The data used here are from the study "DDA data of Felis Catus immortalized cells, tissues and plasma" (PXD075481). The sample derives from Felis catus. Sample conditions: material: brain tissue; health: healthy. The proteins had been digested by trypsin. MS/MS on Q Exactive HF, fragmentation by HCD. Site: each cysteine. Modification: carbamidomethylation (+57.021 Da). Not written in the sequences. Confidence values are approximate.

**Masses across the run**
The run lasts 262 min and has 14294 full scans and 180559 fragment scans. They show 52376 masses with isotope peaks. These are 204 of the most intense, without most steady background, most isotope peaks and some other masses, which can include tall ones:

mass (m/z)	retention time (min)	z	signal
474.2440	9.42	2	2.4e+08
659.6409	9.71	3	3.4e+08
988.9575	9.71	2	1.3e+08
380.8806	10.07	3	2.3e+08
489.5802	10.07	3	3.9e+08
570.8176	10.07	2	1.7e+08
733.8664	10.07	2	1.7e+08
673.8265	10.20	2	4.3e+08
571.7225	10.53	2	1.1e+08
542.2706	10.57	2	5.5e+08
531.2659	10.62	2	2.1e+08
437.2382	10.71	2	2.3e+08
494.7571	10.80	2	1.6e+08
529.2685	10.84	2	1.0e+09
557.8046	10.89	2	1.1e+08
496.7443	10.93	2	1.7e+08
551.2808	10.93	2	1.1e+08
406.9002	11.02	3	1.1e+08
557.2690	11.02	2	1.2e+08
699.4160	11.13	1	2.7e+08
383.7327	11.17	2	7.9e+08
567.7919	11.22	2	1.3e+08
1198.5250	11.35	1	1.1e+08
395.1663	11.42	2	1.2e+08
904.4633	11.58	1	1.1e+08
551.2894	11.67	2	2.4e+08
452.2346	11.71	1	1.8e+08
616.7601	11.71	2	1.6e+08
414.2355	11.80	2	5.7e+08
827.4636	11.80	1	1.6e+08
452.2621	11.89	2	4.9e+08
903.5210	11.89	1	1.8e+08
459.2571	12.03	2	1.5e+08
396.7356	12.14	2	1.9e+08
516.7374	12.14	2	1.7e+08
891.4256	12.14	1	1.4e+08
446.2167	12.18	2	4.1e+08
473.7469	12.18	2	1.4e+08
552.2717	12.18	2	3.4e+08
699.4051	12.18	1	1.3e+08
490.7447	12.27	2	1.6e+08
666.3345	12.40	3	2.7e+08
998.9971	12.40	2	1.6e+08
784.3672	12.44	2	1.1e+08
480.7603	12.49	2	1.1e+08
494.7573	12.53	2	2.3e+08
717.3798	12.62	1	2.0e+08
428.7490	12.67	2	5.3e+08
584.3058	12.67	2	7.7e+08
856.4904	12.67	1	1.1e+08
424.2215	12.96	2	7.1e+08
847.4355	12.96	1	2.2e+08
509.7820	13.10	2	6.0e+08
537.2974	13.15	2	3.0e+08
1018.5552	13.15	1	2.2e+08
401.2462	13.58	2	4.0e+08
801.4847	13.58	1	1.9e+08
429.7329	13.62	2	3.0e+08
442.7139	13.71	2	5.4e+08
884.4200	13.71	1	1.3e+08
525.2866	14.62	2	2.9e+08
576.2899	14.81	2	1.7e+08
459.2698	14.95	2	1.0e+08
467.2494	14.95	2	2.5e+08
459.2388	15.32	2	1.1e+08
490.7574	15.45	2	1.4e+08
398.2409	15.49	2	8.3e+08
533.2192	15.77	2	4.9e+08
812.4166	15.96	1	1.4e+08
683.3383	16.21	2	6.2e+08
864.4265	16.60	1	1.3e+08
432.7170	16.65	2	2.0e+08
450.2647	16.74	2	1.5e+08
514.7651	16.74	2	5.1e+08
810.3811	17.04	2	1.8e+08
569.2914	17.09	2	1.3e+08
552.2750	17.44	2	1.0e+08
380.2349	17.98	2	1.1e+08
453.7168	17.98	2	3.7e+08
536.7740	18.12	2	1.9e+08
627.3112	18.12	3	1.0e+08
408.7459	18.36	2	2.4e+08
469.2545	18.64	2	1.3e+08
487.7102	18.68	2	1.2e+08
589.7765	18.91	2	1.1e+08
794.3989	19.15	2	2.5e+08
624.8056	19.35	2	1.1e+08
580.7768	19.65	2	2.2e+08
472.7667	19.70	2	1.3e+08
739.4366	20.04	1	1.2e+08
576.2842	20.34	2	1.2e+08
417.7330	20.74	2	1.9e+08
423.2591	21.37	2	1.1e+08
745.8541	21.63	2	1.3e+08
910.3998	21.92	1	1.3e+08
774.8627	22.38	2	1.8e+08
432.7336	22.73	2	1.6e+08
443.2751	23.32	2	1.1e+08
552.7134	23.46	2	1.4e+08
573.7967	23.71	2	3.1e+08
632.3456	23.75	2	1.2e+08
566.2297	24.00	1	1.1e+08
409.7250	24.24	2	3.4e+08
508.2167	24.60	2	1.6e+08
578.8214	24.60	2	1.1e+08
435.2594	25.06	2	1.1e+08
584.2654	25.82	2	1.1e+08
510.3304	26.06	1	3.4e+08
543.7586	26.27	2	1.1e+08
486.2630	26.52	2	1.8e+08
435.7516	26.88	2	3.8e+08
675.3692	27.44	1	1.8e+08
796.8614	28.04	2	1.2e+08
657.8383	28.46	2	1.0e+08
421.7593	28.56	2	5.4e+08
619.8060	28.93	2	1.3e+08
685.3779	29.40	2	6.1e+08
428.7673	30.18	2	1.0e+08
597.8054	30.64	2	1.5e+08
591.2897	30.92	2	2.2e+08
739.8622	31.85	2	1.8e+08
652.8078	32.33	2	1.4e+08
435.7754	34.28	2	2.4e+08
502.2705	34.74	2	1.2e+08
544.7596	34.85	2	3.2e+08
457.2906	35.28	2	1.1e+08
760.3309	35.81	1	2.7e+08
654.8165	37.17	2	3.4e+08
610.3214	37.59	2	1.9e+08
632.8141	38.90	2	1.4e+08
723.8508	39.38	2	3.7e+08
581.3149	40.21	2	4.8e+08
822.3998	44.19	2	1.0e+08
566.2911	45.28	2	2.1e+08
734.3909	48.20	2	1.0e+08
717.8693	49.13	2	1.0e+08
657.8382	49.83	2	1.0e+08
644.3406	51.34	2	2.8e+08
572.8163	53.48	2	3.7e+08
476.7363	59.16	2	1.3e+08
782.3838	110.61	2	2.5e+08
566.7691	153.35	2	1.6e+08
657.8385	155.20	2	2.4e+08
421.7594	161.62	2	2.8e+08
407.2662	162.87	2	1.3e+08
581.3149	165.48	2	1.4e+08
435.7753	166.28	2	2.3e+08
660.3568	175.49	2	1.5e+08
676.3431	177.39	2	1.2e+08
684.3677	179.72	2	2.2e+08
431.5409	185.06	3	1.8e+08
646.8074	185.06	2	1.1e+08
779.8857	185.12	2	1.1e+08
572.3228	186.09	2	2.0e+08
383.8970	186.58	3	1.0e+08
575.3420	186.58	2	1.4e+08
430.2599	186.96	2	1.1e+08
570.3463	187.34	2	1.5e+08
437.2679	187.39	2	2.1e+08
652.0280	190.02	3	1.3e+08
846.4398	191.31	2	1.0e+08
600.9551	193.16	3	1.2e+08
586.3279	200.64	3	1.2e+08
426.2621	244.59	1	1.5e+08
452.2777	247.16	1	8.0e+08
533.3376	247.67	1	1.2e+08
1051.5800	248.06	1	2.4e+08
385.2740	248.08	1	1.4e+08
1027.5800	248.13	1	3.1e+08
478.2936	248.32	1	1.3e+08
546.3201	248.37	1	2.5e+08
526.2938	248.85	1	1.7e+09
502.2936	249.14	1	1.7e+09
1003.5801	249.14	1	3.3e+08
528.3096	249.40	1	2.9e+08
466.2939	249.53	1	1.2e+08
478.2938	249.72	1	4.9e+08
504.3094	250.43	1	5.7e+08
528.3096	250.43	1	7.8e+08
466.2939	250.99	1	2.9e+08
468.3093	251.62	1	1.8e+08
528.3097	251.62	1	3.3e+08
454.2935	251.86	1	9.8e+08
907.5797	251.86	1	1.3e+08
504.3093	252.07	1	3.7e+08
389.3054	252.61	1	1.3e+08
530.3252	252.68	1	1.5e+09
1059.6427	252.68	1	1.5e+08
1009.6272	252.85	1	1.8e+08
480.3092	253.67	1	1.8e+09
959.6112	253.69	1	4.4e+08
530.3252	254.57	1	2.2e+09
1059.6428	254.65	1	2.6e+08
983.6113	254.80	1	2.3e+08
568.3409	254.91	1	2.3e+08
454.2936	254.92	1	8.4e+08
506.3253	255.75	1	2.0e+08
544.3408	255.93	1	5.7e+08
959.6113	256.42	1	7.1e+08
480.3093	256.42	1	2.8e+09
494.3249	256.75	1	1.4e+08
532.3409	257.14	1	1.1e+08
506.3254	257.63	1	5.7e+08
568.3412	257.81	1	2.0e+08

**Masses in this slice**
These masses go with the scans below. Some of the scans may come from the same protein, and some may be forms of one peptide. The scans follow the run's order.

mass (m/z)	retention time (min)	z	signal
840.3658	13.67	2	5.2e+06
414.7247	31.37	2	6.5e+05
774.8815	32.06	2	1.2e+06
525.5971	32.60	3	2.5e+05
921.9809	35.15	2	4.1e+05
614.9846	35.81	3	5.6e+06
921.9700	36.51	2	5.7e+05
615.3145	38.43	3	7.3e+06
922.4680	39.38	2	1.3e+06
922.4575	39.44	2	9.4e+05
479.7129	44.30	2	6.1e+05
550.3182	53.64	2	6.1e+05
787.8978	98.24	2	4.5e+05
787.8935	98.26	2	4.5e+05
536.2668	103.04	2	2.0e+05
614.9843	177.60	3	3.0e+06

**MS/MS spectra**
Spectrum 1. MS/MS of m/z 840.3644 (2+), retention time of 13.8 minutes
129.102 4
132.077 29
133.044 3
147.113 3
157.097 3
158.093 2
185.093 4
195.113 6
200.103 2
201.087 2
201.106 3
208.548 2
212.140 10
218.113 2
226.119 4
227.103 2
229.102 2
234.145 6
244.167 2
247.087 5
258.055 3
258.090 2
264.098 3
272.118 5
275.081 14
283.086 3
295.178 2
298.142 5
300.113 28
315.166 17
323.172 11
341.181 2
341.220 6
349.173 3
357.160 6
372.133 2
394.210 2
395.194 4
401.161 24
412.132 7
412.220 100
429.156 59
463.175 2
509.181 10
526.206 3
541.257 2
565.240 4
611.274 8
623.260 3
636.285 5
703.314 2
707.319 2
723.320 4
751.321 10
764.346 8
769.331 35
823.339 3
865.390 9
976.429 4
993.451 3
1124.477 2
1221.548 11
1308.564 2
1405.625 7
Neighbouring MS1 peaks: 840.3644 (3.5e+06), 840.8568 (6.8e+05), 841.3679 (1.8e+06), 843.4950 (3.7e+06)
Peak labels:
147.113	y(1)
234.145	y(2)
349.173	y(3)
565.240	y(5)
636.285	y(6)
707.319	y(7)
764.346	y(8)
865.390	y(9)
993.451	y(10)
1124.477	y(11)
1221.548	y(12)
611.274	y(12)^2
1308.564	y(13)
1405.625	y(14)
703.314	y(14)^2
275.081	b(2)
372.133	b(3)
129.102	y(1)-18
976.429	y(10)-17
258.055	b(2)-17
247.087	a(2)
133.044	Imm-C(cam)
Sequences that fit:
  NCPSPMQTGAATDDSK - 99%

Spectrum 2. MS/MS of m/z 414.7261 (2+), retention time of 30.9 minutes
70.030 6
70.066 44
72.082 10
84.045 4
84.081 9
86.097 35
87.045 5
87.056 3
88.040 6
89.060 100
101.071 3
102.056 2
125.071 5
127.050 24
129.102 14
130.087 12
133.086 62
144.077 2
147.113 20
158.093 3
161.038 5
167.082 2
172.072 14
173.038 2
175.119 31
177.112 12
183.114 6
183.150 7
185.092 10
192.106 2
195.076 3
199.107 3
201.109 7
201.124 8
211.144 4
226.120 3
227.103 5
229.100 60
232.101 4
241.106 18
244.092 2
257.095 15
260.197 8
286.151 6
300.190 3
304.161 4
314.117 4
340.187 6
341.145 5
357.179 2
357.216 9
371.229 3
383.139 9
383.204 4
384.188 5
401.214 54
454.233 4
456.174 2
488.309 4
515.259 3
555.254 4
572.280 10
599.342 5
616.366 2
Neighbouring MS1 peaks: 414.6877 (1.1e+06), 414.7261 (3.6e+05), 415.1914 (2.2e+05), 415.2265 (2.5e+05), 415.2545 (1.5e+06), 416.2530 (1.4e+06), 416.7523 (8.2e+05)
Peak labels:
147.113	y(1)
260.197	y(2)
488.309	y(4)
616.366	y(5)
357.216	y(6)^2
341.145	b(3)
456.174	b(4)
129.102	y(1)-18
130.087	y(1)-17
599.342	y(5)-17
195.076	b(2)-18
88.040	a(1)
185.092	a(2)
357.179	internal-QDL
454.233	internal-PQDL
70.066	Imm-P
84.045	Imm-Q-17
84.081	Imm-K-17
86.097	Imm-L/I
101.071	Imm-Q
Sequences that fit:
  DPQDLLK - 99%

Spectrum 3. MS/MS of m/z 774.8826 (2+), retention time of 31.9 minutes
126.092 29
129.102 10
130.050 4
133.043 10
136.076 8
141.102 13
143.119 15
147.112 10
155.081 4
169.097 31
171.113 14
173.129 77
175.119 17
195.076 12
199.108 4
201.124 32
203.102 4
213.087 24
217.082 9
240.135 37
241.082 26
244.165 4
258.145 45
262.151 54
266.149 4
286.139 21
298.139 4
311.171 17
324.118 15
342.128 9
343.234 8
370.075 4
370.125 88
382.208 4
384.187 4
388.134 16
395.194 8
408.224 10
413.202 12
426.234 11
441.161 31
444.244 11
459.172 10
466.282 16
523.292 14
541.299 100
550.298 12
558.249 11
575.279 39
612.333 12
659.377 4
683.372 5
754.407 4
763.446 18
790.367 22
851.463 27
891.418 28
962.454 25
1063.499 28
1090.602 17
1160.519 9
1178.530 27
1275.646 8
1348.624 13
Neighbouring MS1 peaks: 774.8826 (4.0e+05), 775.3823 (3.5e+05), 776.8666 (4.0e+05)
Peak labels:
175.119	y(1)
262.151	y(2)
575.279	y(5)
790.367	y(7)
891.418	y(8)
962.454	y(9)
1063.499	y(10)
1178.530	y(11)
1348.624	y(13)
201.124	b(2)
258.145	b(3)
558.249	y(5)-17
1160.519	y(11)-18
240.135	b(3)-18
173.129	a(2)
286.139	internal-GLD
Sequences that fit:
  SIGLDTATSQPTDSR - 99%

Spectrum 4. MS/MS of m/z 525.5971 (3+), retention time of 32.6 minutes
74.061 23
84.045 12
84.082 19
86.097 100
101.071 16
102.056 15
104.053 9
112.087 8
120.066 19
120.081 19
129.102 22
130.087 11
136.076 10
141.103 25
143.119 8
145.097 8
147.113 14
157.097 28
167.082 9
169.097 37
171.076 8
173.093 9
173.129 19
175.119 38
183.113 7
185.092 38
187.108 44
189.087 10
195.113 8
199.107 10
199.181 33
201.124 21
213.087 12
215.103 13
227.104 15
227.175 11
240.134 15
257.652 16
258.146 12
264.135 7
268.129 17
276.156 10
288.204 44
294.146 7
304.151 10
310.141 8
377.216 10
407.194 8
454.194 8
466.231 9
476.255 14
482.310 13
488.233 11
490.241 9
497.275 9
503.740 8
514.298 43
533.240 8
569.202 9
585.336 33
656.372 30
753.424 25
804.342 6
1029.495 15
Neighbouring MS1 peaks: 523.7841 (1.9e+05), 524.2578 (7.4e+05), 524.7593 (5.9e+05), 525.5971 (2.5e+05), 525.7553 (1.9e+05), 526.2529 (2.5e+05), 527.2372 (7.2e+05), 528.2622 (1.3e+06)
Peak labels:
175.119	y(1)
288.204	y(2)
514.298	y(4)
257.652	y(4)^2
585.336	y(5)
656.372	y(6)
753.424	y(7)
377.216	y(7)^2
185.092	b(2)
466.231	b(5)
497.275	y(4)-17
167.082	b(2)-18
157.097	a(2)
240.134	internal-PAA
310.141	internal-PPD
407.194	internal-PPPD
454.194	internal-PPDGS
84.045	Imm-E-18
86.097	Imm-L/I
102.056	Imm-E
112.087	Imm-R-17
Sequences that fit:
  SPSPPPDGSPAAPEIR - 99%

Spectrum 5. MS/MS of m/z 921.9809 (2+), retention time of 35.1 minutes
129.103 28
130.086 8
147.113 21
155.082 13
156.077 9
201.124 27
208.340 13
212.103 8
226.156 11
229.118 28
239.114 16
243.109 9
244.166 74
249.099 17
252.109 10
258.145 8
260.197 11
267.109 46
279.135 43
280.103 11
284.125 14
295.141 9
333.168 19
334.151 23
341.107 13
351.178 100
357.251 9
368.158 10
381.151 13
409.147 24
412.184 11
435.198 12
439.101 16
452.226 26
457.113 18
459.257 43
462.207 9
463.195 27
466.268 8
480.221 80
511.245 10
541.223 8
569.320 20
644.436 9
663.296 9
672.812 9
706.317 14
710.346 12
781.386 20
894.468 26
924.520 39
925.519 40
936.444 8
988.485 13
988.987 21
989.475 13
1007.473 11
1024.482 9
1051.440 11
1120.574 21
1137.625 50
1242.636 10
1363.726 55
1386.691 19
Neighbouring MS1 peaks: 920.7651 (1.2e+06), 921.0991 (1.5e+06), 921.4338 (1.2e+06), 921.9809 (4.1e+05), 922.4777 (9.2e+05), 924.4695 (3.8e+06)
Peak labels:
147.113	y(1)
244.166	y(2)
357.251	y(3)
1137.625	y(13)
569.320	y(13)^2
1363.726	y(15)
351.178	b(3)
480.221	b(4)
706.317	b(6)
672.812	b(14)^2
129.103	y(1)-18
130.086	y(1)-17
226.156	y(2)-18
925.519	y(11)-18
333.168	b(3)-18
334.151	b(3)-17
462.207	b(4)-18
463.195	b(4)-17
452.226	a(4)
239.114	internal-HE-28
249.099	internal-HE-18
252.109	internal-NH
267.109	internal-HE
381.151	internal-NHE
Sequences that fit:
  VNHEPEPPSSAAAGAALPK - 90%

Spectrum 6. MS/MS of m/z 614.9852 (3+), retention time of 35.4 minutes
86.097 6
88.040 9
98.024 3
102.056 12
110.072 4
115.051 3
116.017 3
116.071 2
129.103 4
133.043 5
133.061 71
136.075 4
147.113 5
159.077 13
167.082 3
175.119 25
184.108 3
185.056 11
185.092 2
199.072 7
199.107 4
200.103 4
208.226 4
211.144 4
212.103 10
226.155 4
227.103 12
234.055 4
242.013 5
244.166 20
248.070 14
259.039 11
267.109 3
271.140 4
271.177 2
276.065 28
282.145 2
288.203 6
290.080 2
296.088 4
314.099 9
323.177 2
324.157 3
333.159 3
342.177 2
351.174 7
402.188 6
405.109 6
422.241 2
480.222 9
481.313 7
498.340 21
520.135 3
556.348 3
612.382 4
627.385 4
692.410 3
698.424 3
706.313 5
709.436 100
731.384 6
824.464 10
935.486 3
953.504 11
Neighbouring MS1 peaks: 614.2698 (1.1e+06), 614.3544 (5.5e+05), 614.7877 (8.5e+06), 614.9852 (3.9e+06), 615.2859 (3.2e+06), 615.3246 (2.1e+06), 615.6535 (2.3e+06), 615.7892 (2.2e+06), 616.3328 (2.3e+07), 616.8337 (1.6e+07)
Same neutral mass as scan 5, in a different charge state and at about the same time. Recurring here: scan 5's b(3), b(4), b(6), y(1) and y(2).
Peak labels:
147.113	y(1)
244.166	y(2)
556.348	y(6)
627.385	y(7)
698.424	y(8)
351.174	b(3)
480.222	b(4)
706.313	b(6)
402.188	b(7)^2
129.103	y(1)-18
226.155	y(2)-18
86.097	Imm-L/I
102.056	Imm-E
110.072	Imm-H
Sequences that fit:
  VNHEPEPPSSAAAGAALPK - 90%

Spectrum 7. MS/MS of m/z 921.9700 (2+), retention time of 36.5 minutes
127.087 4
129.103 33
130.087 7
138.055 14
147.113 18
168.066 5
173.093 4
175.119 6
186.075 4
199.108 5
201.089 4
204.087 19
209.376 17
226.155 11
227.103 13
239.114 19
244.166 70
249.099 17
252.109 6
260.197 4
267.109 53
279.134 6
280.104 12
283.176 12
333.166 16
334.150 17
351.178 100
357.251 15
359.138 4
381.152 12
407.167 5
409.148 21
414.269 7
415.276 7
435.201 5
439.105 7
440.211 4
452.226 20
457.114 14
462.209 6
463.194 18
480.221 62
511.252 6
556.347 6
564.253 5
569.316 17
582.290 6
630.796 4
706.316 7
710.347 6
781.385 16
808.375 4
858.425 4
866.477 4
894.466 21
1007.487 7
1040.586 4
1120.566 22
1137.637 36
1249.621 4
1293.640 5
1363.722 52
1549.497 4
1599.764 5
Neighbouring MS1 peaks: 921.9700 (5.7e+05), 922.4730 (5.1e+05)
Same neutral mass as scan 6, at another charge. The peaks in common include that scan's b(3), b(4), b(6), y(1), y(2) and y(6).
Peak labels:
147.113	y(1)
244.166	y(2)
357.251	y(3)
556.347	y(6)
1040.586	y(12)
1137.637	y(13)
569.316	y(13)^2
1363.722	y(15)
351.178	b(3)
480.221	b(4)
706.316	b(6)
1599.764	b(17)
129.103	y(1)-18
130.087	y(1)-17
226.155	y(2)-18
333.166	b(3)-18
334.150	b(3)-17
462.209	b(4)-18
463.194	b(4)-17
564.253	b(11)-18^2
452.226	a(4)
199.108	internal-EP-28
227.103	internal-EP
239.114	internal-HE-28
249.099	internal-HE-18
252.109	internal-NH
267.109	internal-HE
381.152	internal-NHE
511.252	internal-PPSSAA
Sequences that fit:
  VNHEPEPPSSAAAGAALPK - 90%

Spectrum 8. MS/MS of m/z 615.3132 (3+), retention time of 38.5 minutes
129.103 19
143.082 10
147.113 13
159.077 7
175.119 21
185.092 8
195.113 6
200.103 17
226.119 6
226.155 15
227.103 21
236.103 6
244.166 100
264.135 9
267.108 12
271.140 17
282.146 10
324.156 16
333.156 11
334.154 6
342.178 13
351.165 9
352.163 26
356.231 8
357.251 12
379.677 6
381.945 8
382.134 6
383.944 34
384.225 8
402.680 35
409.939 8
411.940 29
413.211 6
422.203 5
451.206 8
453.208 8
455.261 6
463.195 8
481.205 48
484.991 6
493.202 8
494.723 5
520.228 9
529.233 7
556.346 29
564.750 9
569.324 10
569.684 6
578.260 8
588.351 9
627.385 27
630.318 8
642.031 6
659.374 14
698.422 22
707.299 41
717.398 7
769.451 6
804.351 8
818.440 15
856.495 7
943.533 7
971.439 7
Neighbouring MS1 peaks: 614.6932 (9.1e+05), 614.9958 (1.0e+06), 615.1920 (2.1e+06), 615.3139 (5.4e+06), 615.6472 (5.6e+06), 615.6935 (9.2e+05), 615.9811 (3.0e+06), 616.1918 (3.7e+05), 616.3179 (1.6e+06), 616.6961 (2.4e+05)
Compared with scan 5, this peptide measures about 0.97 Da heavier. Shared peaks include that scan's y(1), y(2), y(3) and y(13)^2. Shifted by that mass: scan 5's b(6) to 707.299.
Peak labels:
147.113	y(1)
244.166	y(2)
357.251	y(3)
556.346	y(6)
627.385	y(7)
698.422	y(8)
769.451	y(9)
856.495	y(10)
943.533	y(11)
569.324	y(13)^2
352.163	b(3)
481.205	b(4)
578.260	b(5)
707.299	b(6)
804.351	b(7)
402.680	b(7)^2
451.206	b(8)^2
494.723	b(9)^2
129.103	y(1)-18
226.155	y(2)-18
334.154	b(3)-18
463.195	b(4)-18
529.233	b(10)-18^2
564.750	b(11)-18^2
453.208	a(4)
143.082	internal-AA
159.077	internal-SA
185.092	internal-PS
195.113	internal-PP
200.103	internal-AAG
227.103	internal-EP
264.135	internal-PPS-18
267.108	internal-HE
271.140	internal-AAAG
282.146	internal-PPS
324.156	internal-PEP
382.134	internal-N[+0.9840]HE
493.202	internal-HEPE
Sequences that fit:
  VN[+0.9840]HEPEPPSSAAAGAALPK - 95%

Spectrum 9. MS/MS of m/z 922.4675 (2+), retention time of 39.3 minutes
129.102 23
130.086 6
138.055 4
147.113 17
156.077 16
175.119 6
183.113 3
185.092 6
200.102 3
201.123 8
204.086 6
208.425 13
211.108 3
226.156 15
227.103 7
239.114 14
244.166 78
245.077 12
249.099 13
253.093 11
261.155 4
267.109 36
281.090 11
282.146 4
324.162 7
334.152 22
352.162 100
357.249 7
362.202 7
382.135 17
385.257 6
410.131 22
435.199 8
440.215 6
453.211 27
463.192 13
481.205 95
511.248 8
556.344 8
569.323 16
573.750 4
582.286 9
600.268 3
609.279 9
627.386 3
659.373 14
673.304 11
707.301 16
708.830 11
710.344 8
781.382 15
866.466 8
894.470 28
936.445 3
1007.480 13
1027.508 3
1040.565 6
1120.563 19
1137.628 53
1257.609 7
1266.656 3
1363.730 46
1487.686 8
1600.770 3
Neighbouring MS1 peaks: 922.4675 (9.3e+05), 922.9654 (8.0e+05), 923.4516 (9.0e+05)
Same neutral mass as scan 8, at another charge. Recurring here: scan 8's b(4), b(6), y(1), y(2), y(3), y(6), y(7) and y(13)^2.
Peak labels:
147.113	y(1)
244.166	y(2)
357.249	y(3)
556.344	y(6)
627.386	y(7)
1040.565	y(12)
1137.628	y(13)
569.323	y(13)^2
1266.656	y(14)
1363.730	y(15)
352.162	b(3)
481.205	b(4)
707.301	b(6)
573.750	b(11)^2
609.279	b(12)^2
673.304	b(14)^2
708.830	b(15)^2
1487.686	b(16)
1600.770	b(17)
129.102	y(1)-18
130.086	y(1)-17
226.156	y(2)-18
334.152	b(3)-18
463.192	b(4)-18
600.268	b(12)-18^2
324.162	a(3)
453.211	a(4)
185.092	internal-PS
200.102	internal-AAG
227.103	internal-EP
239.114	internal-HE-28
249.099	internal-HE-18
253.093	internal-N[+0.9840]H
267.109	internal-HE
282.146	internal-PPS
382.135	internal-N[+0.9840]HE
440.215	internal-PPSSA
511.248	internal-PPSSAA
Sequences that fit:
  VN[+0.9840]HEPEPPSSAAAGAALPK - 98%

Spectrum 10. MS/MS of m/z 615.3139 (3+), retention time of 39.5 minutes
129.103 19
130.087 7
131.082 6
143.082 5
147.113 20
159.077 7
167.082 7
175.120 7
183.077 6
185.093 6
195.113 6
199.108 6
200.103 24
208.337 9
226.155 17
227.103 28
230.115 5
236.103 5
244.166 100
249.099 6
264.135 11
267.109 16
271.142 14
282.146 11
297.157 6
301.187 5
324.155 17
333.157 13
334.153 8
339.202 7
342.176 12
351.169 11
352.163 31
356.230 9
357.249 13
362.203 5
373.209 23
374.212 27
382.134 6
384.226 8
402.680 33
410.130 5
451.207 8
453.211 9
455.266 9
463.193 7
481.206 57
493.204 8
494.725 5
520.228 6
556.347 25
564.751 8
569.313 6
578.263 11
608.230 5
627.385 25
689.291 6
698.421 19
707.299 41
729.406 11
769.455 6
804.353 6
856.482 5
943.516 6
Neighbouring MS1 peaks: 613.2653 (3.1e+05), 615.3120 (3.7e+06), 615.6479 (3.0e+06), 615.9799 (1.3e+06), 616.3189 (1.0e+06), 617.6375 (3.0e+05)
The same neutral mass as scan 9, at another charge and at about the same time. The peaks in common include scan 9's b(4), b(6), y(1), y(2), y(3), y(6), y(7) and y(13)^2.
Peak labels:
147.113	y(1)
244.166	y(2)
357.249	y(3)
556.347	y(6)
627.385	y(7)
698.421	y(8)
769.455	y(9)
856.482	y(10)
943.516	y(11)
569.313	y(13)^2
352.163	b(3)
481.206	b(4)
578.263	b(5)
707.299	b(6)
804.353	b(7)
402.680	b(7)^2
451.207	b(8)^2
494.725	b(9)^2
129.103	y(1)-18
130.087	y(1)-17
226.155	y(2)-18
334.153	b(3)-18
463.193	b(4)-18
689.291	b(6)-18
564.751	b(11)-18^2
453.211	a(4)
131.082	internal-SA-28
143.082	internal-AA
159.077	internal-SA
167.082	internal-PS-18
185.093	internal-PS
195.113	internal-PP
199.108	internal-EP-28
200.103	internal-AAG
227.103	internal-EP
230.115	internal-SAA
249.099	internal-HE-18
264.135	internal-PPS-18
267.109	internal-HE
271.142	internal-AAAG
282.146	internal-PPS
324.155	internal-PEP
382.134	internal-N[+0.9840]HE
493.204	internal-HEPE
Sequences that fit:
  VN[+0.9840]HEPEPPSSAAAGAALPK - 95%

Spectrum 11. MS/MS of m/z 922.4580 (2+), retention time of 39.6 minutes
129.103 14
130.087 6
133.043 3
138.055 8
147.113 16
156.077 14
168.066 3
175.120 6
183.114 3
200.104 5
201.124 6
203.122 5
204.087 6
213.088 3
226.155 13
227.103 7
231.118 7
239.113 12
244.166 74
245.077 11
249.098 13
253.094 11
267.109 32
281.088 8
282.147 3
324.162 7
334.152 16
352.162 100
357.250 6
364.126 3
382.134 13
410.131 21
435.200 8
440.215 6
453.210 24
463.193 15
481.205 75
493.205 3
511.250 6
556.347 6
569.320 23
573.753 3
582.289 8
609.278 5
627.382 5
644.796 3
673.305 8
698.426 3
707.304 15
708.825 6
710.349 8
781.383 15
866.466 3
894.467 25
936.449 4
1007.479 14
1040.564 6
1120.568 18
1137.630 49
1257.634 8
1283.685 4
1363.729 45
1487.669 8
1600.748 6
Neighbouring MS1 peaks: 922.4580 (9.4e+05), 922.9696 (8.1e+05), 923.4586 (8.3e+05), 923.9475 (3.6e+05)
The same neutral mass as scan 8, at another charge. The peaks in common include that scan's b(6), y(1), y(2), y(3), y(6), y(7), y(8) and y(13)^2.
Peak labels:
147.113	y(1)
244.166	y(2)
357.250	y(3)
556.347	y(6)
627.382	y(7)
698.426	y(8)
1040.564	y(12)
1137.630	y(13)
569.320	y(13)^2
1363.729	y(15)
352.162	b(3)
481.205	b(4)
707.304	b(6)
573.753	b(11)^2
609.278	b(12)^2
644.796	b(13)^2
673.305	b(14)^2
708.825	b(15)^2
1487.669	b(16)
1600.748	b(17)
129.103	y(1)-18
130.087	y(1)-17
226.155	y(2)-18
334.152	b(3)-18
463.193	b(4)-18
324.162	a(3)
453.210	a(4)
200.104	internal-AAG
227.103	internal-EP
239.113	internal-HE-28
249.098	internal-HE-18
253.094	internal-N[+0.9840]H
267.109	internal-HE
282.147	internal-PPS
364.126	internal-N[+0.9840]HE-18
382.134	internal-N[+0.9840]HE
440.215	internal-PPSSA
493.205	internal-HEPE
511.250	internal-PPSSAA
Sequences that fit:
  VN[+0.9840]HEPEPPSSAAAGAALPK - 98%

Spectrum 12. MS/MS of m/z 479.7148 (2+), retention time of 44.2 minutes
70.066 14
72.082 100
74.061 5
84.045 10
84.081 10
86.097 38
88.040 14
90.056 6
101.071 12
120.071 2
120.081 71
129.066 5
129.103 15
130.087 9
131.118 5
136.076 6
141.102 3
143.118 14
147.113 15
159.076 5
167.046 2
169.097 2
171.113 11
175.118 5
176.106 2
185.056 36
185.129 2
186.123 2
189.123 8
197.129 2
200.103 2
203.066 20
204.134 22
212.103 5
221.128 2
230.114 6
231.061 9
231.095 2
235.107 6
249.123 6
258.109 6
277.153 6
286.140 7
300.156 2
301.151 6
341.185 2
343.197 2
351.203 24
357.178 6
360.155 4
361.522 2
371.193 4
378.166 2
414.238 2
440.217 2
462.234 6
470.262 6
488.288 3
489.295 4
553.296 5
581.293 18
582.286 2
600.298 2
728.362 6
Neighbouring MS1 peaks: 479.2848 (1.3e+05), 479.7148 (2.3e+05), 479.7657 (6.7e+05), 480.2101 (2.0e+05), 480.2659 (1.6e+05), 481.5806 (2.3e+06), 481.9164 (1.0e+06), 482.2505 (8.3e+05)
Peak labels:
147.113	y(1)
204.134	y(2)
351.203	y(3)
581.293	y(5)
728.362	y(6)
231.061	b(2)
129.103	y(1)-18
130.087	y(1)-17
186.123	y(2)-18
462.234	y(4)-18
88.040	a(1)
203.066	a(2)
360.155	internal-FTE-18
378.166	internal-FTE
74.061	Imm-T
84.045	Imm-E-18
84.081	Imm-K-17
120.081	Imm-F
Sequences that fit:
  DDFTEFGK - 85%

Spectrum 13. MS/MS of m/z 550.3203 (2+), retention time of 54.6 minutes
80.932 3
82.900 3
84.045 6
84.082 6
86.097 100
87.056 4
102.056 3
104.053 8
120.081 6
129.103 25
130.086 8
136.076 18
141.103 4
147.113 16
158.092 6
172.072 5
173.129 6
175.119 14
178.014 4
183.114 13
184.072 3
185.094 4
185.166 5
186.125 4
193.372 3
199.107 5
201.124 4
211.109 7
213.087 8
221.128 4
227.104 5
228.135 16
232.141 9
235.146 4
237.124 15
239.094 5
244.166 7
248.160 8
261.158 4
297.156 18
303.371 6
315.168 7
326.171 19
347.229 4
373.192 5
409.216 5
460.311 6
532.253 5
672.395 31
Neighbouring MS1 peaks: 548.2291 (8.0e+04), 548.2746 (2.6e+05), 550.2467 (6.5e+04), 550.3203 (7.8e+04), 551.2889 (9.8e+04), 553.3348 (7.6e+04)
Peak labels:
147.113	y(1)
248.160	y(2)
347.229	y(3)
460.311	y(4)
672.395	y(6)
228.135	b(2)
315.168	b(3)
129.103	y(1)-18
130.086	y(1)-17
211.109	b(2)-17
297.156	b(3)-18
173.129	internal-SI-28
183.114	internal-SI-18
185.094	internal-PD-28
201.124	internal-SI
213.087	internal-PD
326.171	internal-IPD
84.082	Imm-K-17
86.097	Imm-L/I
87.056	Imm-N
Sequences that fit:
  INSIPDIVTK - 95%

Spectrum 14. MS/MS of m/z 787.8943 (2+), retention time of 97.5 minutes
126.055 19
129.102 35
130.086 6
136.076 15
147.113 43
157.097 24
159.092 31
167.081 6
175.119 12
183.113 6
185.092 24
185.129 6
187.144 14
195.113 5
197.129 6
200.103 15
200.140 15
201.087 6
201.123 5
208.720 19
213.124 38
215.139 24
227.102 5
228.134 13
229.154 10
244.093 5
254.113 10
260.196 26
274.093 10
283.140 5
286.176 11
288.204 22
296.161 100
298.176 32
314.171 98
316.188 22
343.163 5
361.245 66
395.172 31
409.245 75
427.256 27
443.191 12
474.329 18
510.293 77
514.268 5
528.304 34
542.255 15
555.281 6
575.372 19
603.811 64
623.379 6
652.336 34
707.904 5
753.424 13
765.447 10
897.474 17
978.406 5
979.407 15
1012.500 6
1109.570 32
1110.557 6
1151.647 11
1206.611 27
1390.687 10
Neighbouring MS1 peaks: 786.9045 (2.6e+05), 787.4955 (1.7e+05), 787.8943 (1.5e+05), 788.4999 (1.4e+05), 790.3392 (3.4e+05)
Same neutral mass as scan 4, at another charge, but 65 min later. Recurring here: scan 4's b(2), y(1), y(2) and y(7).
Peak labels:
175.119	y(1)
288.204	y(2)
753.424	y(7)
897.474	y(9)
1012.500	y(10)
1109.570	y(11)
555.281	y(11)^2
1206.611	y(12)
603.811	y(12)^2
652.336	y(13)^2
1390.687	y(14)
185.092	b(2)
167.081	b(2)-18
254.113	b(3)-18
157.097	a(2)
Sequences that fit:
  SPSPPPDGSPAAPEIR - 99%

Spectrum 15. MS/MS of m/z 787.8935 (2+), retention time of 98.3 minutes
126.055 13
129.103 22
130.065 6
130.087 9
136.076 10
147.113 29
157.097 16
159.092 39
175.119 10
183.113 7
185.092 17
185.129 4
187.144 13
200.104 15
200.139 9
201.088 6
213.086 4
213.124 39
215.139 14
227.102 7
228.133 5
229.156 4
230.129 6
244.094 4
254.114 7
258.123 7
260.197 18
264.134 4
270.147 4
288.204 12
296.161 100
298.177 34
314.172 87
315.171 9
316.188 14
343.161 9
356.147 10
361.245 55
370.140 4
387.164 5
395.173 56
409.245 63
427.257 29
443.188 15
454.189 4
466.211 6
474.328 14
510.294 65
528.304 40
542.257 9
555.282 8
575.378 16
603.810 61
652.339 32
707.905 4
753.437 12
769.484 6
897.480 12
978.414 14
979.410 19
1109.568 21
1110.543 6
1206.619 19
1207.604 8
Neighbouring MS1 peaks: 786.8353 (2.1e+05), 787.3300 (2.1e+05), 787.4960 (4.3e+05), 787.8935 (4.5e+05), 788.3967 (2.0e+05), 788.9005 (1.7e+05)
Same precursor as scan 14. The peaks in common include that scan's y(2), y(7), y(9), y(11), y(11)^2, y(12), y(12)^2 and y(13)^2.
Peak labels:
175.119	y(1)
288.204	y(2)
753.437	y(7)
897.480	y(9)
1109.568	y(11)
555.282	y(11)^2
1206.619	y(12)
603.810	y(12)^2
652.339	y(13)^2
185.092	b(2)
254.114	b(3)-18
157.097	a(2)
Sequences that fit:
  SPSPPPDGSPAAPEIR - 99%

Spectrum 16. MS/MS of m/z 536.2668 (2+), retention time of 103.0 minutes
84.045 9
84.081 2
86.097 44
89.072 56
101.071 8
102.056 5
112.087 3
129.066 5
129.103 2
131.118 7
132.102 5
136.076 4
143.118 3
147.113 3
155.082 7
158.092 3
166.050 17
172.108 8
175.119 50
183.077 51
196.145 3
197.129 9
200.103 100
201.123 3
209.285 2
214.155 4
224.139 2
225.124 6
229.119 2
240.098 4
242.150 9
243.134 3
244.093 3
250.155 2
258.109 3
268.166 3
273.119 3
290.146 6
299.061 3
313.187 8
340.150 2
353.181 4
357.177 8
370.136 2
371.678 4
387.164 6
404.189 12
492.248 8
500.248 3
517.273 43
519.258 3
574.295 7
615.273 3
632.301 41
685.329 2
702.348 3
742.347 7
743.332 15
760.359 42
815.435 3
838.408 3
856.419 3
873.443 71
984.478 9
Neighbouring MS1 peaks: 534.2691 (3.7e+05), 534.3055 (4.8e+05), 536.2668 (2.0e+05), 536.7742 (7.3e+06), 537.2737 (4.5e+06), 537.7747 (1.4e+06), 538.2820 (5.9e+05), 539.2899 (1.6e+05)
Peak labels: none
Sequences that fit: none found

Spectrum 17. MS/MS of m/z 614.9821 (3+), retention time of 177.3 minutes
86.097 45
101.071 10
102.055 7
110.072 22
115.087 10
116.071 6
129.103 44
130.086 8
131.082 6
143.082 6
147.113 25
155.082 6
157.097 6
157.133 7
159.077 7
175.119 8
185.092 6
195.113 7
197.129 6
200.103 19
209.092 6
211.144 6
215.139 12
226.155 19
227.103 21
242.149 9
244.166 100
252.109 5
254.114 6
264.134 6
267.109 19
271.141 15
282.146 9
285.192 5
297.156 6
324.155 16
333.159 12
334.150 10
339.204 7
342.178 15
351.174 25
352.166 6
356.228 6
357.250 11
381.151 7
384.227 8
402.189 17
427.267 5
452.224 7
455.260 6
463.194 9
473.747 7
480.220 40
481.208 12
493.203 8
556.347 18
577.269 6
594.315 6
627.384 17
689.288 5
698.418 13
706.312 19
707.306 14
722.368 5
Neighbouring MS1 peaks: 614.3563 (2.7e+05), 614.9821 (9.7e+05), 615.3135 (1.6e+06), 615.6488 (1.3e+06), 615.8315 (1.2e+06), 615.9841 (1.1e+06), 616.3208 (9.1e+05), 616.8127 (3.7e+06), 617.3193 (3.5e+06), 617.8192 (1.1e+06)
Same neutral mass as scan 7, in a different charge state, but 141 min later. Shared peaks include that scan's b(3), b(4), b(6), y(1), y(2), y(3) and y(6).
Peak labels:
147.113	y(1)
244.166	y(2)
357.250	y(3)
556.347	y(6)
627.384	y(7)
698.418	y(8)
351.174	b(3)
480.220	b(4)
577.269	b(5)
706.312	b(6)
402.189	b(7)^2
129.103	y(1)-18
130.086	y(1)-17
226.155	y(2)-18
334.150	b(3)-17
463.194	b(4)-17
689.288	b(6)-17
452.224	a(4)
115.087	internal-AA-28
131.082	internal-SA-28
143.082	internal-AA
157.097	internal-PS-28
159.077	internal-SA
185.092	internal-PS
195.113	internal-PP
200.103	internal-AAG
209.092	internal-EP-18
211.144	internal-LP
227.103	internal-EP
252.109	internal-NH
264.134	internal-PPS-18
267.109	internal-HE
271.141	internal-AAAG
282.146	internal-PPS
324.155	internal-PEP
381.151	internal-NHE
493.203	internal-HEPE
86.097	Imm-L/I
102.055	Imm-E
110.072	Imm-H
Sequences that fit:
  VNHEPEPPSSAAAGAALPK - 99%

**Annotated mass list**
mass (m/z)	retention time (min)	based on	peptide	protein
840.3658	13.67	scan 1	NCPSPMQTGAATDDSK	ELAVL4
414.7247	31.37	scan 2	DPQDLLK	PPM1F
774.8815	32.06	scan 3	SIGLDTATSQPTDSR	RFTN2
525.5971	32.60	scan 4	SPSPPPDGSPAAPEIR	BIN1
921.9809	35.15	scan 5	VNHEPEPPSSAAAGAALPK	BIN1
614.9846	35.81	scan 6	VNHEPEPPSSAAAGAALPK	BIN1
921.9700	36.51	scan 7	VNHEPEPPSSAAAGAALPK	BIN1
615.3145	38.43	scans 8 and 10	VN[+0.9840]HEPEPPSSAAAGAALPK	BIN1
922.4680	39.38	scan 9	VN[+0.9840]HEPEPPSSAAAGAALPK	BIN1
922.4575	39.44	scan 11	VN[+0.9840]HEPEPPSSAAAGAALPK	BIN1
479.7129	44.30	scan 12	DDFTEFGK	EIF3J
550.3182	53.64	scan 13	INSIPDIVTK	RFTN2
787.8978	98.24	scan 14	SPSPPPDGSPAAPEIR	BIN1
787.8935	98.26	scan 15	SPSPPPDGSPAAPEIR	BIN1
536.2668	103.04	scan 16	unknown	-
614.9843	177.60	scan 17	VNHEPEPPSSAAAGAALPK	BIN1

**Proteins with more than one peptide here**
- Scans 3 and 13: 2 peptides of Raftlin family member 2 (RFTN2, A0ABI7YDA2). These scans cover residues 56-65 and 428-442 of its 499 residues.
- Scans 4, 5, 6, 7, 8, 9, 10, 11, 14, 15 and 17: 2 peptides of Bridging integrator 1 (BIN1, A0ABI7YY02). These scans cover residues 311-345 of its 608 residues.